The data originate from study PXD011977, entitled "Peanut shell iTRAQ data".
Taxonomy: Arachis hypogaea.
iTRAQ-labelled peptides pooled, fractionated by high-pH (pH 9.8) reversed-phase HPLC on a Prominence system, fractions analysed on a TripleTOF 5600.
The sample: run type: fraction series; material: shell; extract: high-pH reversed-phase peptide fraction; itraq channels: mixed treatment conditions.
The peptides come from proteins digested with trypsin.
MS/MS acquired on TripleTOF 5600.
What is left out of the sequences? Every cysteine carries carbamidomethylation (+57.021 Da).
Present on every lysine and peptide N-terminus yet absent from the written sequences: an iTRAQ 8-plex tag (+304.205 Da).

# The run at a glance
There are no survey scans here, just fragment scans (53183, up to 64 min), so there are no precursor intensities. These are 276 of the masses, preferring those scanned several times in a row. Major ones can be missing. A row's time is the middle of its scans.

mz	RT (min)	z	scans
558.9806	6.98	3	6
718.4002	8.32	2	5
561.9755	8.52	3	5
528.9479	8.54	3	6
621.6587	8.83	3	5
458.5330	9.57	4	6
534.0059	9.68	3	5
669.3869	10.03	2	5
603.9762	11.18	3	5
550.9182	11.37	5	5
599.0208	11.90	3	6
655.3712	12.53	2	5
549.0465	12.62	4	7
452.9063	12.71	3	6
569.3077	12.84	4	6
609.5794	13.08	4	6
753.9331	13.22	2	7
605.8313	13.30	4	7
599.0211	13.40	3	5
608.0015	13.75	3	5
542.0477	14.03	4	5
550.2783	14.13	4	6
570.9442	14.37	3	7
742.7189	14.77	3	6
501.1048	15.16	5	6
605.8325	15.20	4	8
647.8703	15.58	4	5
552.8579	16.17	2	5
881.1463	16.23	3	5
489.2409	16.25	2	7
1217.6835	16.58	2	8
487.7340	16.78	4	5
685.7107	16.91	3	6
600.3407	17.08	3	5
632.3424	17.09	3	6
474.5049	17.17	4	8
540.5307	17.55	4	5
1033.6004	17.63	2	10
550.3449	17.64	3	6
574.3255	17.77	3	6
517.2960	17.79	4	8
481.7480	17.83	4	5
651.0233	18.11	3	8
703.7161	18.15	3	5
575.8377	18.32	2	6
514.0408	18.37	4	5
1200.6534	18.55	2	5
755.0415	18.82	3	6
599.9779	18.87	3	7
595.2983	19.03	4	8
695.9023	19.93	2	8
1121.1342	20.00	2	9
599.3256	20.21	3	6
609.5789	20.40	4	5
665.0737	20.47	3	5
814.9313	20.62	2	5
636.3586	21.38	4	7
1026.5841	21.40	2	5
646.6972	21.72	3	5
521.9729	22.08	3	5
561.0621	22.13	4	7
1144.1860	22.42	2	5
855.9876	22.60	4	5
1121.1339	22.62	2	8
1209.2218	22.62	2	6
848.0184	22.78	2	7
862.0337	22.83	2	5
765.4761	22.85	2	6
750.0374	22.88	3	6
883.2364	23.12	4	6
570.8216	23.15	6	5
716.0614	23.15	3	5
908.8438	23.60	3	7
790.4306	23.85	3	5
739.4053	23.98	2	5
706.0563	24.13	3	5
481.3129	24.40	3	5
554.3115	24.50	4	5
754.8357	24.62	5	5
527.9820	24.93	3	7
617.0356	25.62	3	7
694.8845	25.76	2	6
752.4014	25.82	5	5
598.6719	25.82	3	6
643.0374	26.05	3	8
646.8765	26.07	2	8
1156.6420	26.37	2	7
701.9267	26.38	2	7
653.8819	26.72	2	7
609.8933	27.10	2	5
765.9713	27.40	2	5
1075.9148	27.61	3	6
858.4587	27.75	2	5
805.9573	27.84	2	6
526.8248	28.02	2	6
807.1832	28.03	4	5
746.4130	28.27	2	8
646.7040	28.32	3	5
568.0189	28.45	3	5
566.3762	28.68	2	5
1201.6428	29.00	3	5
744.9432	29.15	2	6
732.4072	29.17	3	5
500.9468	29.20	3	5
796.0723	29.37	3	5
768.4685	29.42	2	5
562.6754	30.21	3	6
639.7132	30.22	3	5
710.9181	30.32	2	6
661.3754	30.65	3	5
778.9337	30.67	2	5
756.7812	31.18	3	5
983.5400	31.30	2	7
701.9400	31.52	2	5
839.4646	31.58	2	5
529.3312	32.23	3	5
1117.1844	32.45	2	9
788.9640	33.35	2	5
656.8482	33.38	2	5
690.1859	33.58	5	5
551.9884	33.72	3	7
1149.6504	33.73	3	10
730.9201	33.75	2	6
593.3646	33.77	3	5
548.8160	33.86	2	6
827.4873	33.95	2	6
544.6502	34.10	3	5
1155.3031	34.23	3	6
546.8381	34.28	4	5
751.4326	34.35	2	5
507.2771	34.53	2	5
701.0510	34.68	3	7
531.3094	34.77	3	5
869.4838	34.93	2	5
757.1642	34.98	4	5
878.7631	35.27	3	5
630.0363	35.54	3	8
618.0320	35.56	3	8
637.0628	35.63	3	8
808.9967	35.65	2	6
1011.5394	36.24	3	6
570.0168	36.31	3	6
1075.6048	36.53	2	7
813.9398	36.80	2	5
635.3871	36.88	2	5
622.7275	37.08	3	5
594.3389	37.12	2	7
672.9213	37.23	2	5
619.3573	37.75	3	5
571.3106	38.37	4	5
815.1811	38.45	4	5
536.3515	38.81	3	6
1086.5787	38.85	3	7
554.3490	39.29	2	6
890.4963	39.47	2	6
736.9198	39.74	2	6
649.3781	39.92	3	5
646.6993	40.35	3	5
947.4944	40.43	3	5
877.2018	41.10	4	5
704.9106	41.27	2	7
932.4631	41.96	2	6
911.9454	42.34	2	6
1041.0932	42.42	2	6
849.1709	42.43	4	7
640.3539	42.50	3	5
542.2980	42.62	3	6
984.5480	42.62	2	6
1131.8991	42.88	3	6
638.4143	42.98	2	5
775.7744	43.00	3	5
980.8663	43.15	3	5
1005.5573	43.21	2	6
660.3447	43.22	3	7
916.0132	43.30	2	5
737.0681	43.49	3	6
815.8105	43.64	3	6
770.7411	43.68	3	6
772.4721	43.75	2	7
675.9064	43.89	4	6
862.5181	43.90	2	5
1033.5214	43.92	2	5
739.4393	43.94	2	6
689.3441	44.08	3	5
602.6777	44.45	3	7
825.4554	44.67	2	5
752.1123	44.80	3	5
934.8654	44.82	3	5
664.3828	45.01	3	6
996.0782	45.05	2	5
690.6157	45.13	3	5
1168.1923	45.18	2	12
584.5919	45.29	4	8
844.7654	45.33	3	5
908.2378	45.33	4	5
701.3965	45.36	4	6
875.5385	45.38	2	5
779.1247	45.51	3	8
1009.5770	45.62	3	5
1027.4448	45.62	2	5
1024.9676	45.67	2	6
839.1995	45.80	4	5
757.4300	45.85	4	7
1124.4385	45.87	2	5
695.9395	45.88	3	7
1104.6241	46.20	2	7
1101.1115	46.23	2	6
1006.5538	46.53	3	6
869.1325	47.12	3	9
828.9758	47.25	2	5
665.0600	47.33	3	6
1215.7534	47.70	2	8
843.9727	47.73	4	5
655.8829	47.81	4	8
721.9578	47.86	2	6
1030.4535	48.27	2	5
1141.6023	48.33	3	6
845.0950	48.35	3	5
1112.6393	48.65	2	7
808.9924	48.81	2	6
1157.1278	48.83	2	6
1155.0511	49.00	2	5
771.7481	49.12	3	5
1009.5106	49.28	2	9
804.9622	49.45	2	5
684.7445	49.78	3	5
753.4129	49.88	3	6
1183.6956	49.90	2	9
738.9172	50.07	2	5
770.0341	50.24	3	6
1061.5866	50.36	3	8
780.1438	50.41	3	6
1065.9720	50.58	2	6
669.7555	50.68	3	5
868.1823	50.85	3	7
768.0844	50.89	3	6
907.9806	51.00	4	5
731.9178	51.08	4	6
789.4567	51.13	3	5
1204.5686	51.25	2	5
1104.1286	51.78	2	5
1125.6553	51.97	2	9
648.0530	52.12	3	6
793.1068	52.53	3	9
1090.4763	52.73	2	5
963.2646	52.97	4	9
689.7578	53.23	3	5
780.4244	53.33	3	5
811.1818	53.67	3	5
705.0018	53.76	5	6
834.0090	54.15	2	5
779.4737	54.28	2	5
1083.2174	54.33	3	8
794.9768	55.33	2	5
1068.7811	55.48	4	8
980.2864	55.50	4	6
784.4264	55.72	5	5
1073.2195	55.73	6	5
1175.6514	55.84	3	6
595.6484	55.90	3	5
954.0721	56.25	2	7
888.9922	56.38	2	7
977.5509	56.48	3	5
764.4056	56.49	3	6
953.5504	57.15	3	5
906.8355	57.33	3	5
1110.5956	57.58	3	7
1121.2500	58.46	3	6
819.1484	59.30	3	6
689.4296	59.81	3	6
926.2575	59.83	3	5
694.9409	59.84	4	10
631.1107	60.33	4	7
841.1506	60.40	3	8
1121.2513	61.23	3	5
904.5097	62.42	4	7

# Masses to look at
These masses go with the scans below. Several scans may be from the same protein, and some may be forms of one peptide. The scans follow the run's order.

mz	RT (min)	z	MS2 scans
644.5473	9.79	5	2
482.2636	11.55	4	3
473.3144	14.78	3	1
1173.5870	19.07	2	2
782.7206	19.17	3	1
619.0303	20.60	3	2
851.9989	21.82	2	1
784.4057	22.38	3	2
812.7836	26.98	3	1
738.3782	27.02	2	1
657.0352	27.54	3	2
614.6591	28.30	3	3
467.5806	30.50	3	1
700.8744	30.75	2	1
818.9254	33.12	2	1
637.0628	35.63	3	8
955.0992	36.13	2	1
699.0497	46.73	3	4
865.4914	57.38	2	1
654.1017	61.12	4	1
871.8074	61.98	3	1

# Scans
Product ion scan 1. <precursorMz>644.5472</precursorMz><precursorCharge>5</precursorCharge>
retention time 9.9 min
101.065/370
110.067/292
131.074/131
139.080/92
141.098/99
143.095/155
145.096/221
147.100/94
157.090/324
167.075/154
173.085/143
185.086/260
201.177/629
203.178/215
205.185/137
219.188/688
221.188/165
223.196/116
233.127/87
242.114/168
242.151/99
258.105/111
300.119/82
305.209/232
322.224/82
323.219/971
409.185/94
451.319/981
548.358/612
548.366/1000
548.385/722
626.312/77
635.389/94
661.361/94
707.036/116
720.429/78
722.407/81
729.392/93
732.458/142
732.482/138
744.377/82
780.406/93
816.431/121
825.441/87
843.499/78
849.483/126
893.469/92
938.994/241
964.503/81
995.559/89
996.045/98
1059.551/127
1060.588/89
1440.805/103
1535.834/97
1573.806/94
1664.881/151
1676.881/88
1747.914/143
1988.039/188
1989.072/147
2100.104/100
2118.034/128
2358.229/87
Annotated peaks: [(548.37, "y2"), (451.32, "y1"), (323.22, "y3(2+)"), (1440.81, "y11"), (995.56, "y16(2+)")]
Suggested sequence: MSYYDHQQQPPVGVPPPQGYPPK
Chance of being right: 25%
Other contenders: none found

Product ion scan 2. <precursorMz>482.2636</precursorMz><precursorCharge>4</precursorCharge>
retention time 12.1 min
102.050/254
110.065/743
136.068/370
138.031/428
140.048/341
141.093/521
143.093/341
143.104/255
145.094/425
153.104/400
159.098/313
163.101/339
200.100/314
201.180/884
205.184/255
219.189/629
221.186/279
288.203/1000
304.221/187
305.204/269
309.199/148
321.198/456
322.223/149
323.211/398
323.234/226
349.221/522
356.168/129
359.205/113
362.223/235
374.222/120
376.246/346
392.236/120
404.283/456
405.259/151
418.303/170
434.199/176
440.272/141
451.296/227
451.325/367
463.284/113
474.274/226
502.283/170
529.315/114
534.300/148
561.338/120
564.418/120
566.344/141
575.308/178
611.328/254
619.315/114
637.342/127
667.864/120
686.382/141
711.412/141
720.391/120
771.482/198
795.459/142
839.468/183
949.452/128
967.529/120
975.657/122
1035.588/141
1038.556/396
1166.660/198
Annotated peaks: none
Suggested sequence: unassigned

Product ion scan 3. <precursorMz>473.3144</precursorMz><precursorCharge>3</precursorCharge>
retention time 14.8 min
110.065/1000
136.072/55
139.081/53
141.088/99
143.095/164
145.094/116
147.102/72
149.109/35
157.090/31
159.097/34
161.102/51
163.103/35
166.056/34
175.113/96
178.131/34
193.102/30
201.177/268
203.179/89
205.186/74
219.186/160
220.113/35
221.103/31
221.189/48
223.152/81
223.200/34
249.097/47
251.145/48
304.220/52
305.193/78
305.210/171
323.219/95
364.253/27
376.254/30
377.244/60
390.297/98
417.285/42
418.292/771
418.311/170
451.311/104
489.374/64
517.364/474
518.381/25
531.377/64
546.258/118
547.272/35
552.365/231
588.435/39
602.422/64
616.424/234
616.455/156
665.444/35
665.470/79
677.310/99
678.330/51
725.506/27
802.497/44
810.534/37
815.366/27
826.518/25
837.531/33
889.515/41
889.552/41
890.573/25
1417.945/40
Annotated peaks: [(418.29, "b1"), (517.36, "b2"), (616.42, "b3"), (552.37, "y2"), (305.21, "whole tag"), (451.31, "y1"), (390.30, "a1"), (489.37, "a2"), (377.24, "b4(2+)"), (802.50, "y4"), (588.44, "a3"), (665.44, "y3")]
Suggested sequence: LVVHITK
Chance of being right: 99%
Other contenders: none found

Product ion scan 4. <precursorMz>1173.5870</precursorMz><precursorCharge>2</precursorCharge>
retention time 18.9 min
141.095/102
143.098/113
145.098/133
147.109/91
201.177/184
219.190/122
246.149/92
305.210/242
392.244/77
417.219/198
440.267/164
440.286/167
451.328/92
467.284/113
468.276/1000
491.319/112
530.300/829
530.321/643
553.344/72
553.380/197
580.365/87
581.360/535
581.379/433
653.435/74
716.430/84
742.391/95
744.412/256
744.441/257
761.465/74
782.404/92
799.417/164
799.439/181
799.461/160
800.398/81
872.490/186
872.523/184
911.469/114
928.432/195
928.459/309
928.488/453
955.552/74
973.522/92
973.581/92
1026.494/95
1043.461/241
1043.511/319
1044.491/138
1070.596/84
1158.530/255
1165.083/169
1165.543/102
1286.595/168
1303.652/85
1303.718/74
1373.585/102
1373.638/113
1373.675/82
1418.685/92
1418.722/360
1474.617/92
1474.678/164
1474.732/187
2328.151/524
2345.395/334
Annotated peaks: [(468.28, "b1"), (530.30, "y5"), (581.36, "b2"), (928.46, "y9"), (744.41, "b3"), (305.21, "whole tag"), (1043.46, "y10"), (417.22, "y4"), (872.49, "b4"), (440.29, "a1"), (799.42, "y8"), (1373.59, "y13"), (742.39, "y7"), (1418.69, "b9"), (1474.62, "y14"), (973.52, "b5"), (1303.65, "b8"), (716.43, "a3")]
Suggested sequence: YIYQTSQDDEGPDLGNAR
Chance of being right: 99%
Other contenders: none found

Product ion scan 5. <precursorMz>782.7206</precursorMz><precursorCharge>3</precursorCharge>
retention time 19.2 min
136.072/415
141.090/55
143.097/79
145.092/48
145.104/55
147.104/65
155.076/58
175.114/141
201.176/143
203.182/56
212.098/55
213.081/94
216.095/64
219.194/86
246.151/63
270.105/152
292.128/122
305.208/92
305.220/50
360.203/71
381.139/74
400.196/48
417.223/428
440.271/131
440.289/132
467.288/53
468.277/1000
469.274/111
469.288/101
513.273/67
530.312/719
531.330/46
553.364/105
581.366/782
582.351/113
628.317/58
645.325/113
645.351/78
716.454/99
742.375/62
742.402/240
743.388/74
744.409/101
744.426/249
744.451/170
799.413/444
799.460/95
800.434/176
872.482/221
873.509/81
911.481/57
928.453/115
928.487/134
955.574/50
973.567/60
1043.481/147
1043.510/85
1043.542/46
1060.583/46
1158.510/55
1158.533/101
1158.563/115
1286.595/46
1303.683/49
Same neutral mass as scan 4, in a different charge state and at about the same time. Shared peaks include scan 4's b3, b4, y4, y5, y7, y8, y9 and y10.
Annotated peaks: [(468.28, "b1"), (581.37, "b2"), (530.31, "y5"), (799.41, "y8"), (417.22, "y4"), (744.43, "b3"), (872.48, "b4"), (1043.48, "y10"), (440.29, "a1"), (292.13, "internal-YQ"), (928.45, "y9"), (645.33, "y6"), (553.36, "a2"), (360.20, "y3"), (513.27, "y5-NH3"), (742.38, "y7"), (628.32, "y6-NH3"), (1158.51, "y11"), (400.20, "y4-NH3"), (1060.58, "b6"), (1043.54, "b6-NH3")]
Suggested sequence: YIYQTSQDDEGPDLGNAR
Chance of being right: 99%
Other contenders: none found

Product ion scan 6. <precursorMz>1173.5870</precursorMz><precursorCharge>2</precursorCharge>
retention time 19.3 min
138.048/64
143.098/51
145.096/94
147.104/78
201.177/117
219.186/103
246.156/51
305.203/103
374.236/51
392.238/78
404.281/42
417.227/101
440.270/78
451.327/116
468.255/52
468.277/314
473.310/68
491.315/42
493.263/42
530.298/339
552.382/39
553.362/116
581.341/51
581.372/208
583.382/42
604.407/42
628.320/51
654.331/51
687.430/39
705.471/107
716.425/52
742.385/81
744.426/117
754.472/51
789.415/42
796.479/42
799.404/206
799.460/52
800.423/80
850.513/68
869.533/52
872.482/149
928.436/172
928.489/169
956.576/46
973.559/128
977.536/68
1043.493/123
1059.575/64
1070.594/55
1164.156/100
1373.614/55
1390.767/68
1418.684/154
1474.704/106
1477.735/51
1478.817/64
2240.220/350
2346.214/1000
The same precursor as scan 4 and at about the same time. The peaks in common include scan 4's b3, b4, b9, y4, y5, y7, y8 and y13.
Annotated peaks: [(530.30, "y5"), (468.28, "b1"), (581.37, "b2"), (799.40, "y8"), (928.44, "y9"), (1418.68, "b9"), (872.48, "b4"), (1043.49, "y10"), (744.43, "b3"), (553.36, "a2"), (417.23, "y4"), (742.39, "y7"), (1373.61, "y13"), (716.43, "a3"), (246.16, "y2")]
Suggested sequence: YIYQTSQDDEGPDLGNAR
Chance of being right: 99%
Other contenders: none found

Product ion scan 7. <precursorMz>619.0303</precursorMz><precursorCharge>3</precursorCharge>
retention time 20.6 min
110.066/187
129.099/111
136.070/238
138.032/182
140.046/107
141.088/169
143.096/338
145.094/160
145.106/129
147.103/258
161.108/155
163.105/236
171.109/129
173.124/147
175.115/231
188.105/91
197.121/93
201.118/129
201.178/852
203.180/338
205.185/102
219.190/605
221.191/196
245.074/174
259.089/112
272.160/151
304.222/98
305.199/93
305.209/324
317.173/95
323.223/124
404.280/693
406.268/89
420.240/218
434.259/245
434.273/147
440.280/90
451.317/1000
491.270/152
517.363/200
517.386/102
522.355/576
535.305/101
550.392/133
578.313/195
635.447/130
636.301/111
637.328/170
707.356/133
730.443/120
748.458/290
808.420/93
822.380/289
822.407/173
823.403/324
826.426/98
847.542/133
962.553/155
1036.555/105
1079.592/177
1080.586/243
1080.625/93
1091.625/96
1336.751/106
Annotated peaks: [(451.32, "y1"), (404.28, "b1"), (522.36, "y2"), (748.46, "b5"), (517.36, "b2"), (962.55, "b7"), (635.45, "y3"), (730.44, "b5-H2O")]
Suggested sequence: VISSGVDEELAK
Chance of being right: 99%
Other contenders: none found

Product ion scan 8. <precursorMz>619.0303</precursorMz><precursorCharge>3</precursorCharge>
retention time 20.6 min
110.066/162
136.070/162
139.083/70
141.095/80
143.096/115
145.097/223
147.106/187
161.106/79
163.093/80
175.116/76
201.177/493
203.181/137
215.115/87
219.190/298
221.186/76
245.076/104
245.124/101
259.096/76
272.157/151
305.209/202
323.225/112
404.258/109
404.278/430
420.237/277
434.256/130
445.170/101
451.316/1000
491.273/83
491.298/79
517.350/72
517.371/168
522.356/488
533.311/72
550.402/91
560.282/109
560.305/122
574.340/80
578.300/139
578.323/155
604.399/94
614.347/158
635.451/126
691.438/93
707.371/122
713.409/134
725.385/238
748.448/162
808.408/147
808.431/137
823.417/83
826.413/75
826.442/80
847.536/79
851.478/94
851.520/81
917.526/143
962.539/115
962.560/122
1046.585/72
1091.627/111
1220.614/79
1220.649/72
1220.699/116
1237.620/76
The same precursor as scan 7 and at about the same time. The peaks in common include that scan's b1, b2, b5, b7, y1, y2 and y3.
Annotated peaks: [(451.32, "y1"), (522.36, "y2"), (404.28, "b1"), (517.37, "b2"), (748.45, "b5"), (635.45, "y3"), (962.54, "b7"), (604.40, "b3"), (691.44, "b4"), (1220.65, "b9")]
Suggested sequence: VISSGVDEELAK
Chance of being right: 99%
Other contenders: none found

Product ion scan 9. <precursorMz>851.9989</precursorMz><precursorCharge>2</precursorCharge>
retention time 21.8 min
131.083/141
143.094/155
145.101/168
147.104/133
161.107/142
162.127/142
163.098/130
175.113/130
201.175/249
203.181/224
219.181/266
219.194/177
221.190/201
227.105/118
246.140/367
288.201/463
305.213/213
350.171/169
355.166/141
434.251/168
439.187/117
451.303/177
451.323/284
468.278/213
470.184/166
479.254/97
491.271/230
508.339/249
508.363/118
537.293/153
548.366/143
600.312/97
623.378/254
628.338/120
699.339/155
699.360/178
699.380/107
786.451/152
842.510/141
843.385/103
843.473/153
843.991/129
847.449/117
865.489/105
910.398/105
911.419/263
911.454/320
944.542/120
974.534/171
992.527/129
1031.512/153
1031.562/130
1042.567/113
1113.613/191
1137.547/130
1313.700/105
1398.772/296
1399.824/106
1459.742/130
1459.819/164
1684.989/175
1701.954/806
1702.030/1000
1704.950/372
Annotated peaks: none
Suggested sequence: unassigned

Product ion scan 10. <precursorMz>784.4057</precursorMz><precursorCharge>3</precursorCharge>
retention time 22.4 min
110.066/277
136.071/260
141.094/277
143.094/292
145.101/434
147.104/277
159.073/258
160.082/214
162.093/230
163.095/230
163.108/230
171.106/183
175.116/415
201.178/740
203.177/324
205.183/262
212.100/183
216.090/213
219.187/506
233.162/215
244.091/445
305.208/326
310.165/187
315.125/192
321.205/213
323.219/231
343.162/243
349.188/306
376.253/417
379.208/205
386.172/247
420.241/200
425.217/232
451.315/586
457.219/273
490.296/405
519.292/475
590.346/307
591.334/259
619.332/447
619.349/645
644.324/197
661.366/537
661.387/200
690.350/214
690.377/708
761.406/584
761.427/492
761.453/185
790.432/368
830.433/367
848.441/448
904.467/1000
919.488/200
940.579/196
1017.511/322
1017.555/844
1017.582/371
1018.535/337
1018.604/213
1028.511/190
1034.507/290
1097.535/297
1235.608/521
Annotated peaks: [(904.47, "y9"), (1017.56, "y10"), (690.38, "b4"), (761.41, "b5"), (661.37, "y7"), (1235.61, "b10"), (519.29, "y5"), (848.44, "b6"), (619.33, "b3"), (376.25, "b1"), (175.12, "y1"), (490.30, "b2"), (830.43, "b6-H2O"), (349.19, "y3"), (1034.51, "b8"), (591.33, "a3"), (386.17, "internal-NEAA"), (343.16, "internal-EAAA"), (919.49, "b7"), (644.32, "y7-NH3")]
Suggested sequence: ANEAASADSNVINEAAAVSSR
Chance of being right: 99%
Other contenders: none found

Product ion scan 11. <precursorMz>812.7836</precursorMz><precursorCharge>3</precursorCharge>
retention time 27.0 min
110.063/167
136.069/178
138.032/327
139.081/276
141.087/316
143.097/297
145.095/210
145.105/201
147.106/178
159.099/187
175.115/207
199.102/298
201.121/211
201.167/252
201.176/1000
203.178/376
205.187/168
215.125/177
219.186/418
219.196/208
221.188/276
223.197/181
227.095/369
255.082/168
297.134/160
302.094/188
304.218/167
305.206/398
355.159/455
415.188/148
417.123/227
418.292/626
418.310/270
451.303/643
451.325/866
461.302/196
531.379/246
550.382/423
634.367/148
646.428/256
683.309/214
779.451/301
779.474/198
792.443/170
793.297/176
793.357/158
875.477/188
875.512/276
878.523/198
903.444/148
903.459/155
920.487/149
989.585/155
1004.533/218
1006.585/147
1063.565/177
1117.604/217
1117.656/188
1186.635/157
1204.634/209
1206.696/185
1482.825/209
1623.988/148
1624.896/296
Annotated peaks: [(451.33, "y1"), (418.29, "b1"), (355.16, "internal-PEQ"), (550.38, "y2"), (779.45, "y4"), (531.38, "b2"), (1004.53, "b6"), (1117.60, "b7"), (1204.63, "b8"), (878.52, "y5"), (875.48, "b5"), (1186.64, "b8-H2O"), (1006.59, "y6")]
Suggested sequence: LLDNDELSPEQVNDVK
Chance of being right: 99%
Other contenders: none found

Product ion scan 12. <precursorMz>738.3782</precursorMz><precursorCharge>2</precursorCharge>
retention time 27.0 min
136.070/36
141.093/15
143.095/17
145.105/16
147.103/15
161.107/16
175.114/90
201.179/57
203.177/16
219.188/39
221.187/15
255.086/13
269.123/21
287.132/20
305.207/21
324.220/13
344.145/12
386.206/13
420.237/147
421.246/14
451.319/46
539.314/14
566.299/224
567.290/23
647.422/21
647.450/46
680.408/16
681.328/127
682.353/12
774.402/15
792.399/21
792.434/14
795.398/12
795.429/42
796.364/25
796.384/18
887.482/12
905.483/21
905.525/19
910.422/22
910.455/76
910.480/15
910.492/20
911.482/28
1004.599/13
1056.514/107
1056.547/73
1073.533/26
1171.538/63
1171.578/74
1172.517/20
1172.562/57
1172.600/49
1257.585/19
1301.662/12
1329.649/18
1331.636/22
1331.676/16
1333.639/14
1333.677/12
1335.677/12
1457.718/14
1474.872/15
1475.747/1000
Annotated peaks: [(1475.75, "parent"), (566.30, "y4"), (420.24, "b1"), (681.33, "y5"), (1056.51, "y8"), (910.46, "b5"), (1172.60, "b7"), (795.43, "b4"), (1073.53, "b6"), (796.36, "y6"), (680.41, "b3"), (539.31, "a2"), (386.21, "y3-NH3")]
Suggested sequence: DFLDDYVER
Chance of being right: 99%
Other contenders: none found

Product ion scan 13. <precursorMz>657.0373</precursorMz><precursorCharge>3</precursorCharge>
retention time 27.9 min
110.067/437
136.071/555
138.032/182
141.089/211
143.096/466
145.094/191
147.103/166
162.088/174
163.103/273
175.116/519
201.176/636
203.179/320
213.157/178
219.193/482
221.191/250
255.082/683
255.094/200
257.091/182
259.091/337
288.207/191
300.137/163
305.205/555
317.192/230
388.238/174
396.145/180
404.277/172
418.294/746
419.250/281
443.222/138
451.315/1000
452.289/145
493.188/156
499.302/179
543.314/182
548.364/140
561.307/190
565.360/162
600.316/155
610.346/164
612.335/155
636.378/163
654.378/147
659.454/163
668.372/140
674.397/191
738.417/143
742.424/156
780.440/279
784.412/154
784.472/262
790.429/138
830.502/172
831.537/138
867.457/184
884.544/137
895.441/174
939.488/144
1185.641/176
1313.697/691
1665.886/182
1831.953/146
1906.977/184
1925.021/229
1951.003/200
Annotated peaks: none
Suggested sequence: no reliable match

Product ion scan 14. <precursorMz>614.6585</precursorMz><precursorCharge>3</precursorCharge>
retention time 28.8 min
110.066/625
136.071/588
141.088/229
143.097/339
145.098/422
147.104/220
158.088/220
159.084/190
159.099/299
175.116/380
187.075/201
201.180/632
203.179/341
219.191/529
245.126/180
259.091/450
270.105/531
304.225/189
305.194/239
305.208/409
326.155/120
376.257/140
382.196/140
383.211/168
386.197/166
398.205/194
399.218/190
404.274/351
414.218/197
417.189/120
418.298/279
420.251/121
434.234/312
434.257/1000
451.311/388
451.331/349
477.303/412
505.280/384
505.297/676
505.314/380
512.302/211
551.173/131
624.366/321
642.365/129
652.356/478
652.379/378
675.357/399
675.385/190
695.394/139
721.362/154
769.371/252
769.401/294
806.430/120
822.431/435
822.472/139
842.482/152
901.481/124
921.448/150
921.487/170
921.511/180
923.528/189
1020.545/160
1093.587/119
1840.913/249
Annotated peaks: [(434.26, "b1"), (505.30, "b2"), (652.36, "b3"), (822.43, "y6"), (477.30, "a2"), (675.36, "y5"), (175.12, "y1"), (624.37, "a3"), (512.30, "y4"), (245.13, "y2-NH3"), (921.49, "y7"), (1020.55, "b7"), (921.45, "b6"), (806.43, "b5")]
Suggested sequence: EAFPGDVFYLHSR
Chance of being right: 99%
Other contenders: none found

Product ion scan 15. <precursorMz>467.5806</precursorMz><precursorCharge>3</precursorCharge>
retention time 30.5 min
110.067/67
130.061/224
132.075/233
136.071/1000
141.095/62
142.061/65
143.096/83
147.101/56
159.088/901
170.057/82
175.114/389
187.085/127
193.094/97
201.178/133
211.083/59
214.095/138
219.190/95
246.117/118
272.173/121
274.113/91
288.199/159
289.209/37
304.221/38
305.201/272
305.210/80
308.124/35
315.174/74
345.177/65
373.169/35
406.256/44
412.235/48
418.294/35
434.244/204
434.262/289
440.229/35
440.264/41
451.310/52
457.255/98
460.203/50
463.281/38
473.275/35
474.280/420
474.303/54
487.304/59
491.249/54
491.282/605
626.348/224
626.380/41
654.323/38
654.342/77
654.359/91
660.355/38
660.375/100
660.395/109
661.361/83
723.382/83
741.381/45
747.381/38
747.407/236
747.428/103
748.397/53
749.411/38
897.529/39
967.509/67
Annotated peaks: [(491.28, "b2"), (474.28, "y3"), (434.26, "b1"), (626.35, "a3"), (288.20, "y2"), (457.26, "y3-NH3"), (305.21, "whole tag"), (654.34, "b3"), (741.38, "b4"), (406.26, "a1"), (463.28, "a2"), (660.36, "y4"), (747.38, "y5"), (473.28, "b2-H2O"), (308.12, "internal-GYS")]
Suggested sequence: EGYSWWIR
Chance of being right: 99%
Other contenders: none found

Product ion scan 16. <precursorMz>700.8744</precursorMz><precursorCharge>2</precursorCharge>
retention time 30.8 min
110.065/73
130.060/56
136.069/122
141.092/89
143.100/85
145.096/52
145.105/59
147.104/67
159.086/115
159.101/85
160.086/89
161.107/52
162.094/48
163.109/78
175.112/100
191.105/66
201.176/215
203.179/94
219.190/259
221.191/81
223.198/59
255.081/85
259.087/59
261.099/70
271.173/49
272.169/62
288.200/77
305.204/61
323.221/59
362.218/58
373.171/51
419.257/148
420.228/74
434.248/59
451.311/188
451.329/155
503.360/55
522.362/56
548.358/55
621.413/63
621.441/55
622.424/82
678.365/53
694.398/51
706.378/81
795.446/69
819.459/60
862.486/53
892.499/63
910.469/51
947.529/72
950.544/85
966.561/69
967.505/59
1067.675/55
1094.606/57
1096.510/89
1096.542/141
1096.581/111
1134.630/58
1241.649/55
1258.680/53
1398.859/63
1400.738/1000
Annotated peaks: [(288.20, "y2"), (434.25, "b1"), (910.47, "y6"), (271.17, "y2-NH3")]
Suggested sequence: EGYSWWIR
Chance of being right: 90%
Other contenders: none found

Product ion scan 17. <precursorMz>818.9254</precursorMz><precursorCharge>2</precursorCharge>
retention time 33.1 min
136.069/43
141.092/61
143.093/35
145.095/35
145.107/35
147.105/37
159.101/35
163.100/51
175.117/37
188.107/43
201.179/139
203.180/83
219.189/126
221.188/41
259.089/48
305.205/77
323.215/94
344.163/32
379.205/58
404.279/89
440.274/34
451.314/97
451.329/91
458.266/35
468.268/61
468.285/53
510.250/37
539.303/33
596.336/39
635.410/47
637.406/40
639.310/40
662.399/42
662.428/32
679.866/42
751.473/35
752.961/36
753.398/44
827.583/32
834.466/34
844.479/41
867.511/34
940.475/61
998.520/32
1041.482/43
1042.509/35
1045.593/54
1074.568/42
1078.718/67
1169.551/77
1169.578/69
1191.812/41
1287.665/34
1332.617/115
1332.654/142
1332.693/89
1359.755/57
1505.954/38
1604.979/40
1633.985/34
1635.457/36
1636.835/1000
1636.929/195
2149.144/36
Annotated peaks: [(1169.55, "y10"), (468.27, "b1"), (379.21, "y3"), (1041.48, "y9"), (596.34, "b2"), (175.12, "y1"), (510.25, "y4"), (440.27, "a1"), (998.52, "b6")]
Suggested sequence: YQTLGMEMGFR
Chance of being right: 90%
Other contenders: none found

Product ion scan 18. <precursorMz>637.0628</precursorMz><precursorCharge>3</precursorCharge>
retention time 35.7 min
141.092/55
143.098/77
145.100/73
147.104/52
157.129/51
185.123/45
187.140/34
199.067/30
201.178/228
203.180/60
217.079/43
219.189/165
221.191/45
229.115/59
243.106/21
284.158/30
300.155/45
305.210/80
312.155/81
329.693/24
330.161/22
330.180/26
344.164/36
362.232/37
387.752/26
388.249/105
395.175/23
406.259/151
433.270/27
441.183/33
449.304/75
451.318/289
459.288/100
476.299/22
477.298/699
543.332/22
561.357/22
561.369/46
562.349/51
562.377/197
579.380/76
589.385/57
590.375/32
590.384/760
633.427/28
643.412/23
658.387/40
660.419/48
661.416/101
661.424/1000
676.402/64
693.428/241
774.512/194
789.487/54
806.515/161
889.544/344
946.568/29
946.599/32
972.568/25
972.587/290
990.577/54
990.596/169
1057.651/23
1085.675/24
Annotated peaks: [(590.38, "b3"), (477.30, "b2"), (889.54, "b6"), (451.32, "y1"), (693.43, "y3"), (562.38, "a3"), (774.51, "b5"), (806.52, "y4"), (406.26, "b1"), (661.42, "b4"), (459.29, "b2-H2O"), (579.38, "y2"), (449.30, "a2"), (676.40, "y3-NH3"), (990.58, "b7"), (789.49, "y4-NH3"), (562.35, "y2-NH3"), (561.37, "y2-H2O"), (300.16, "internal-AID"), (633.43, "a4"), (972.57, "b7-H2O"), (643.41, "b4-H2O")]
Suggested sequence: TAIAIDTILNQK
Chance of being right: 99%
Other contenders: none found

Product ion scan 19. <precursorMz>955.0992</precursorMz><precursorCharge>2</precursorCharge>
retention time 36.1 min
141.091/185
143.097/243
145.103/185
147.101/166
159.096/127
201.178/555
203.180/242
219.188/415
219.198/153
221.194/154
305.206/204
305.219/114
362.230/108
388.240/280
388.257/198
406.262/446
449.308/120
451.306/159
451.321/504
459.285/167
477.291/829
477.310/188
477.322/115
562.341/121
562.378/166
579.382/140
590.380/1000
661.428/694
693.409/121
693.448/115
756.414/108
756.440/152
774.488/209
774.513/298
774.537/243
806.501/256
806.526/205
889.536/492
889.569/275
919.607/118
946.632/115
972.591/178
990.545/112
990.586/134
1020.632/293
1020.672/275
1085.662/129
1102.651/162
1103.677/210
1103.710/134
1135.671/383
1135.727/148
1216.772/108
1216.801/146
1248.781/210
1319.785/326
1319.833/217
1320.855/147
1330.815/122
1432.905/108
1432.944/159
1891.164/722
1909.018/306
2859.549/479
The same neutral mass as scan 18, at another charge and at about the same time. Recurring here: that scan's b3, b4, b5, b6, b7, y1, y2 and y4.
Annotated peaks: [(590.38, "b3"), (477.29, "b2"), (661.43, "b4"), (451.32, "y1"), (889.54, "b6"), (406.26, "b1"), (1135.67, "y7"), (1319.79, "y9"), (774.51, "b5"), (1020.63, "y6"), (806.50, "y4"), (1103.68, "b8"), (972.59, "b7-H2O"), (459.29, "b2-H2O"), (562.38, "a3"), (579.38, "y2"), (990.59, "b7"), (1085.66, "b8-H2O"), (1330.82, "b10"), (693.41, "y3"), (562.34, "y2-NH3"), (449.31, "a2"), (919.61, "y5"), (1216.77, "b9")]
Suggested sequence: TAIAIDTILNQK
Chance of being right: 99%
Other contenders: none found

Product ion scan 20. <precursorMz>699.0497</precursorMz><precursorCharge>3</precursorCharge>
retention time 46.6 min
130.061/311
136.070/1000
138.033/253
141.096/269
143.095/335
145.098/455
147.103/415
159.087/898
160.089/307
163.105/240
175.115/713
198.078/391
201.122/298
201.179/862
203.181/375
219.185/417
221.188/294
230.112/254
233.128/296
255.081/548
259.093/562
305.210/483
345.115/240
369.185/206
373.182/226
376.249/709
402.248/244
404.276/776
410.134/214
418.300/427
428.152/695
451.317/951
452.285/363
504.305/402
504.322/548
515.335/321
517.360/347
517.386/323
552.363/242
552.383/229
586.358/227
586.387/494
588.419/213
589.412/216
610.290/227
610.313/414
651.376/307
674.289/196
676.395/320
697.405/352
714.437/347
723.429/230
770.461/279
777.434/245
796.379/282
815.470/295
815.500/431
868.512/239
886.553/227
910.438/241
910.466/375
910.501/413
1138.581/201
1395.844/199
Annotated peaks: [(376.25, "b1"), (504.31, "b2"), (910.47, "b6"), (697.41, "y6-NH3"), (714.44, "y6"), (515.34, "y4"), (651.38, "b3"), (815.47, "y7"), (777.43, "b5-H2O"), (402.25, "y3"), (868.51, "y8-H2O"), (586.36, "y5"), (1138.58, "b8")]
Suggested sequence: AQFGSDLDAATQALLNR
Chance of being right: 99%
Other contenders: none found

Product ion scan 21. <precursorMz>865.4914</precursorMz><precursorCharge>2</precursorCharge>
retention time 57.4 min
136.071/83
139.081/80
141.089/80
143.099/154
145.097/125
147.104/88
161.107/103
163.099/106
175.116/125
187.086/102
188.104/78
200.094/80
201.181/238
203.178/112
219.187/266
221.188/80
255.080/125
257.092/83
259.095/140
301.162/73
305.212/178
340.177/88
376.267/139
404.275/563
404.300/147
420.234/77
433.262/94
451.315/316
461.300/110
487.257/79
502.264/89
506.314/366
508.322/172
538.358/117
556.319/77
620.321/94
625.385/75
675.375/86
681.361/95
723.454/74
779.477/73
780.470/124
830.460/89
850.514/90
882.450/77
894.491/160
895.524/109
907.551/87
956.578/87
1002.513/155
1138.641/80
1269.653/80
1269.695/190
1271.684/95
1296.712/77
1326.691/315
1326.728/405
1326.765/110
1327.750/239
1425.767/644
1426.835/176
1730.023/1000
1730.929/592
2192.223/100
Annotated peaks: [(404.28, "b1"), (506.31, "y4"), (1326.69, "y12"), (305.21, "whole tag"), (1002.51, "y8"), (175.12, "y1"), (461.30, "b2"), (1269.65, "y11")]
Suggested sequence: VGPGISFFDAIFR
Chance of being right: 90%
Other contenders: none found

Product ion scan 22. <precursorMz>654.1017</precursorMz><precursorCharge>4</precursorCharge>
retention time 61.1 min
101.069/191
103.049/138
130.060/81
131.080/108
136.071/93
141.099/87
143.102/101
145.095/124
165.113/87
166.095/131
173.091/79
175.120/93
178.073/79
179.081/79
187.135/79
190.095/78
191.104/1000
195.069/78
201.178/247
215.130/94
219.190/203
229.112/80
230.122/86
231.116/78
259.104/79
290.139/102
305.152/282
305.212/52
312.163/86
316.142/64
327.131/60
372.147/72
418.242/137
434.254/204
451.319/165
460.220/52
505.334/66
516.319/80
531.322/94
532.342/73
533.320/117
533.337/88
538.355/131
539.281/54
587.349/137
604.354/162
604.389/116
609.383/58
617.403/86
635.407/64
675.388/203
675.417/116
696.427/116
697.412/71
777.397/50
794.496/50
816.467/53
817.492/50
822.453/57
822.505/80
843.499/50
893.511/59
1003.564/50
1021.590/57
Annotated peaks: [(434.25, "b1"), (675.39, "b4"), (101.07, "immonium Q"), (604.35, "b3"), (587.35, "y5"), (533.32, "b2"), (175.12, "y1"), (516.32, "y4"), (505.33, "a2"), (893.51, "b6"), (822.45, "b5"), (816.47, "y7"), (305.21, "whole tag"), (1003.56, "b7-H2O")]
Suggested sequence: EVAAFAQFGSDLDAATQALLN[+0.9840]R
Chance of being right: 85%
Other contenders: none found

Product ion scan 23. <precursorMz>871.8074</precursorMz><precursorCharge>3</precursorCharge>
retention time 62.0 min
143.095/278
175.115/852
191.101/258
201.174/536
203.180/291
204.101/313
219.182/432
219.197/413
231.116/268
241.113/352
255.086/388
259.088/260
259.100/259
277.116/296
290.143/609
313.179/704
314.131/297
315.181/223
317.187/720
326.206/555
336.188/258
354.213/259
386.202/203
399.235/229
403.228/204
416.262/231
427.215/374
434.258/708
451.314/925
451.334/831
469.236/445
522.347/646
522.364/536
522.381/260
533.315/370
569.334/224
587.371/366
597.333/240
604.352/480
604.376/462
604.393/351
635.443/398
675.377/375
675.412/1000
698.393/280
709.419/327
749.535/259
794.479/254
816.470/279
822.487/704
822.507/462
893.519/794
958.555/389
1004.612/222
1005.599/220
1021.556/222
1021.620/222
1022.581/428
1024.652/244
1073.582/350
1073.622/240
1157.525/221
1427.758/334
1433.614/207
The same neutral mass as scan 22, at another charge. Recurring here: scan 22's b1, b2, b3, b6, y1 and y7.
Annotated peaks: [(175.12, "y1"), (893.52, "b6"), (434.26, "b1"), (290.14, "y2"), (604.35, "b3"), (533.32, "b2"), (698.39, "y6-NH3"), (816.47, "y7"), (1021.56, "b7"), (403.23, "y3"), (386.20, "y3-NH3")]
Suggested sequence: EVAAFAQFGSDLDAATQALLN[+0.9840]R
Chance of being right: 50%
Other contenders: none found

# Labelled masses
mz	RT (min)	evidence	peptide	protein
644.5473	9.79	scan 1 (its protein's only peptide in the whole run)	MSYYDHQQQPPVGVPPPQGYPPK (only a guess)	Cysteine-rich transmembrane CYSTM domain-containing protein (A0A445AR69), if the peptide is right (rests on one peptide)
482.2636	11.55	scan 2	no label	-
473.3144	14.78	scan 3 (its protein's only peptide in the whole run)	LVVHITK	Uncharacterized protein (A0A445DQJ9) (rests on one peptide)
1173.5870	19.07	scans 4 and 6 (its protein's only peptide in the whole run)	YIYQTSQDDEGPDLGNAR	Electron transfer flavoprotein subunit alpha (A0A445DZ72) (rests on one peptide)
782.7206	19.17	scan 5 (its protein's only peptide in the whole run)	YIYQTSQDDEGPDLGNAR	Electron transfer flavoprotein subunit alpha (A0A445DZ72) (rests on one peptide)
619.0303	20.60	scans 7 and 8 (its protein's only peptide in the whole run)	VISSGVDEELAK	CBBY-like protein (A0A445DIT7) (rests on one peptide)
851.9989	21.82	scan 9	no label	-
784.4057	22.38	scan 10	ANEAASADSNVINEAAAVSSR	CCR4-NOT transcription complex subunit (A0A444YRK7)
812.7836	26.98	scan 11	LLDNDELSPEQVNDVK	CCR4-NOT transcription complex subunit (A0A444YRK7)
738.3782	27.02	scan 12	DFLDDYVER	CCR4-NOT transcription complex subunit (A0A444YRK7)
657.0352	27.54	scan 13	no label	-
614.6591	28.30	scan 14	EAFPGDVFYLHSR	atp1
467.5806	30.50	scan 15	EGYSWWIR	4-alpha-glucanotransferase (A0A445B5M7)
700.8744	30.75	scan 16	EGYSWWIR	4-alpha-glucanotransferase (A0A445B5M7)
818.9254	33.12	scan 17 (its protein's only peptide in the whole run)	YQTLGMEMGFR	LIP1 (rests on one peptide)
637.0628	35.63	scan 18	TAIAIDTILNQK	atp1
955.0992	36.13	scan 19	TAIAIDTILNQK	atp1
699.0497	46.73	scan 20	AQFGSDLDAATQALLNR	atp1
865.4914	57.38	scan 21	VGPGISFFDAIFR	4-alpha-glucanotransferase (A0A445B5M7)
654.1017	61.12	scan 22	EVAAFAQFGSDLDAATQALLN[+0.9840]R	atp1
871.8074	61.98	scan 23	EVAAFAQFGSDLDAATQALLN[+0.9840]R (uncertain)	atp1, if the peptide is right

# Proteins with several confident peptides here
- Scans 10, 11 and 12: 3 peptides of CCR4-NOT transcription complex subunit (Ahy_B06g084312, A0A444YRK7). These scans cover residues 191-215 and 468-488 of its 901 residues.
- Scans 14, 18, 19, 20 and 22: 4 peptides of ATP synthase subunit alpha (atp1, A0A8F2YUP9). These scans cover residues 178-189, 295-307 and 402-423 of its 507 residues. Scan 23 may belong here too.
- Scans 15, 16 and 21: 2 peptides of 4-alpha-glucanotransferase (Ahy_A10g048682, A0A445B5M7). These scans cover residues 351-358 and 398-410 of its 576 residues.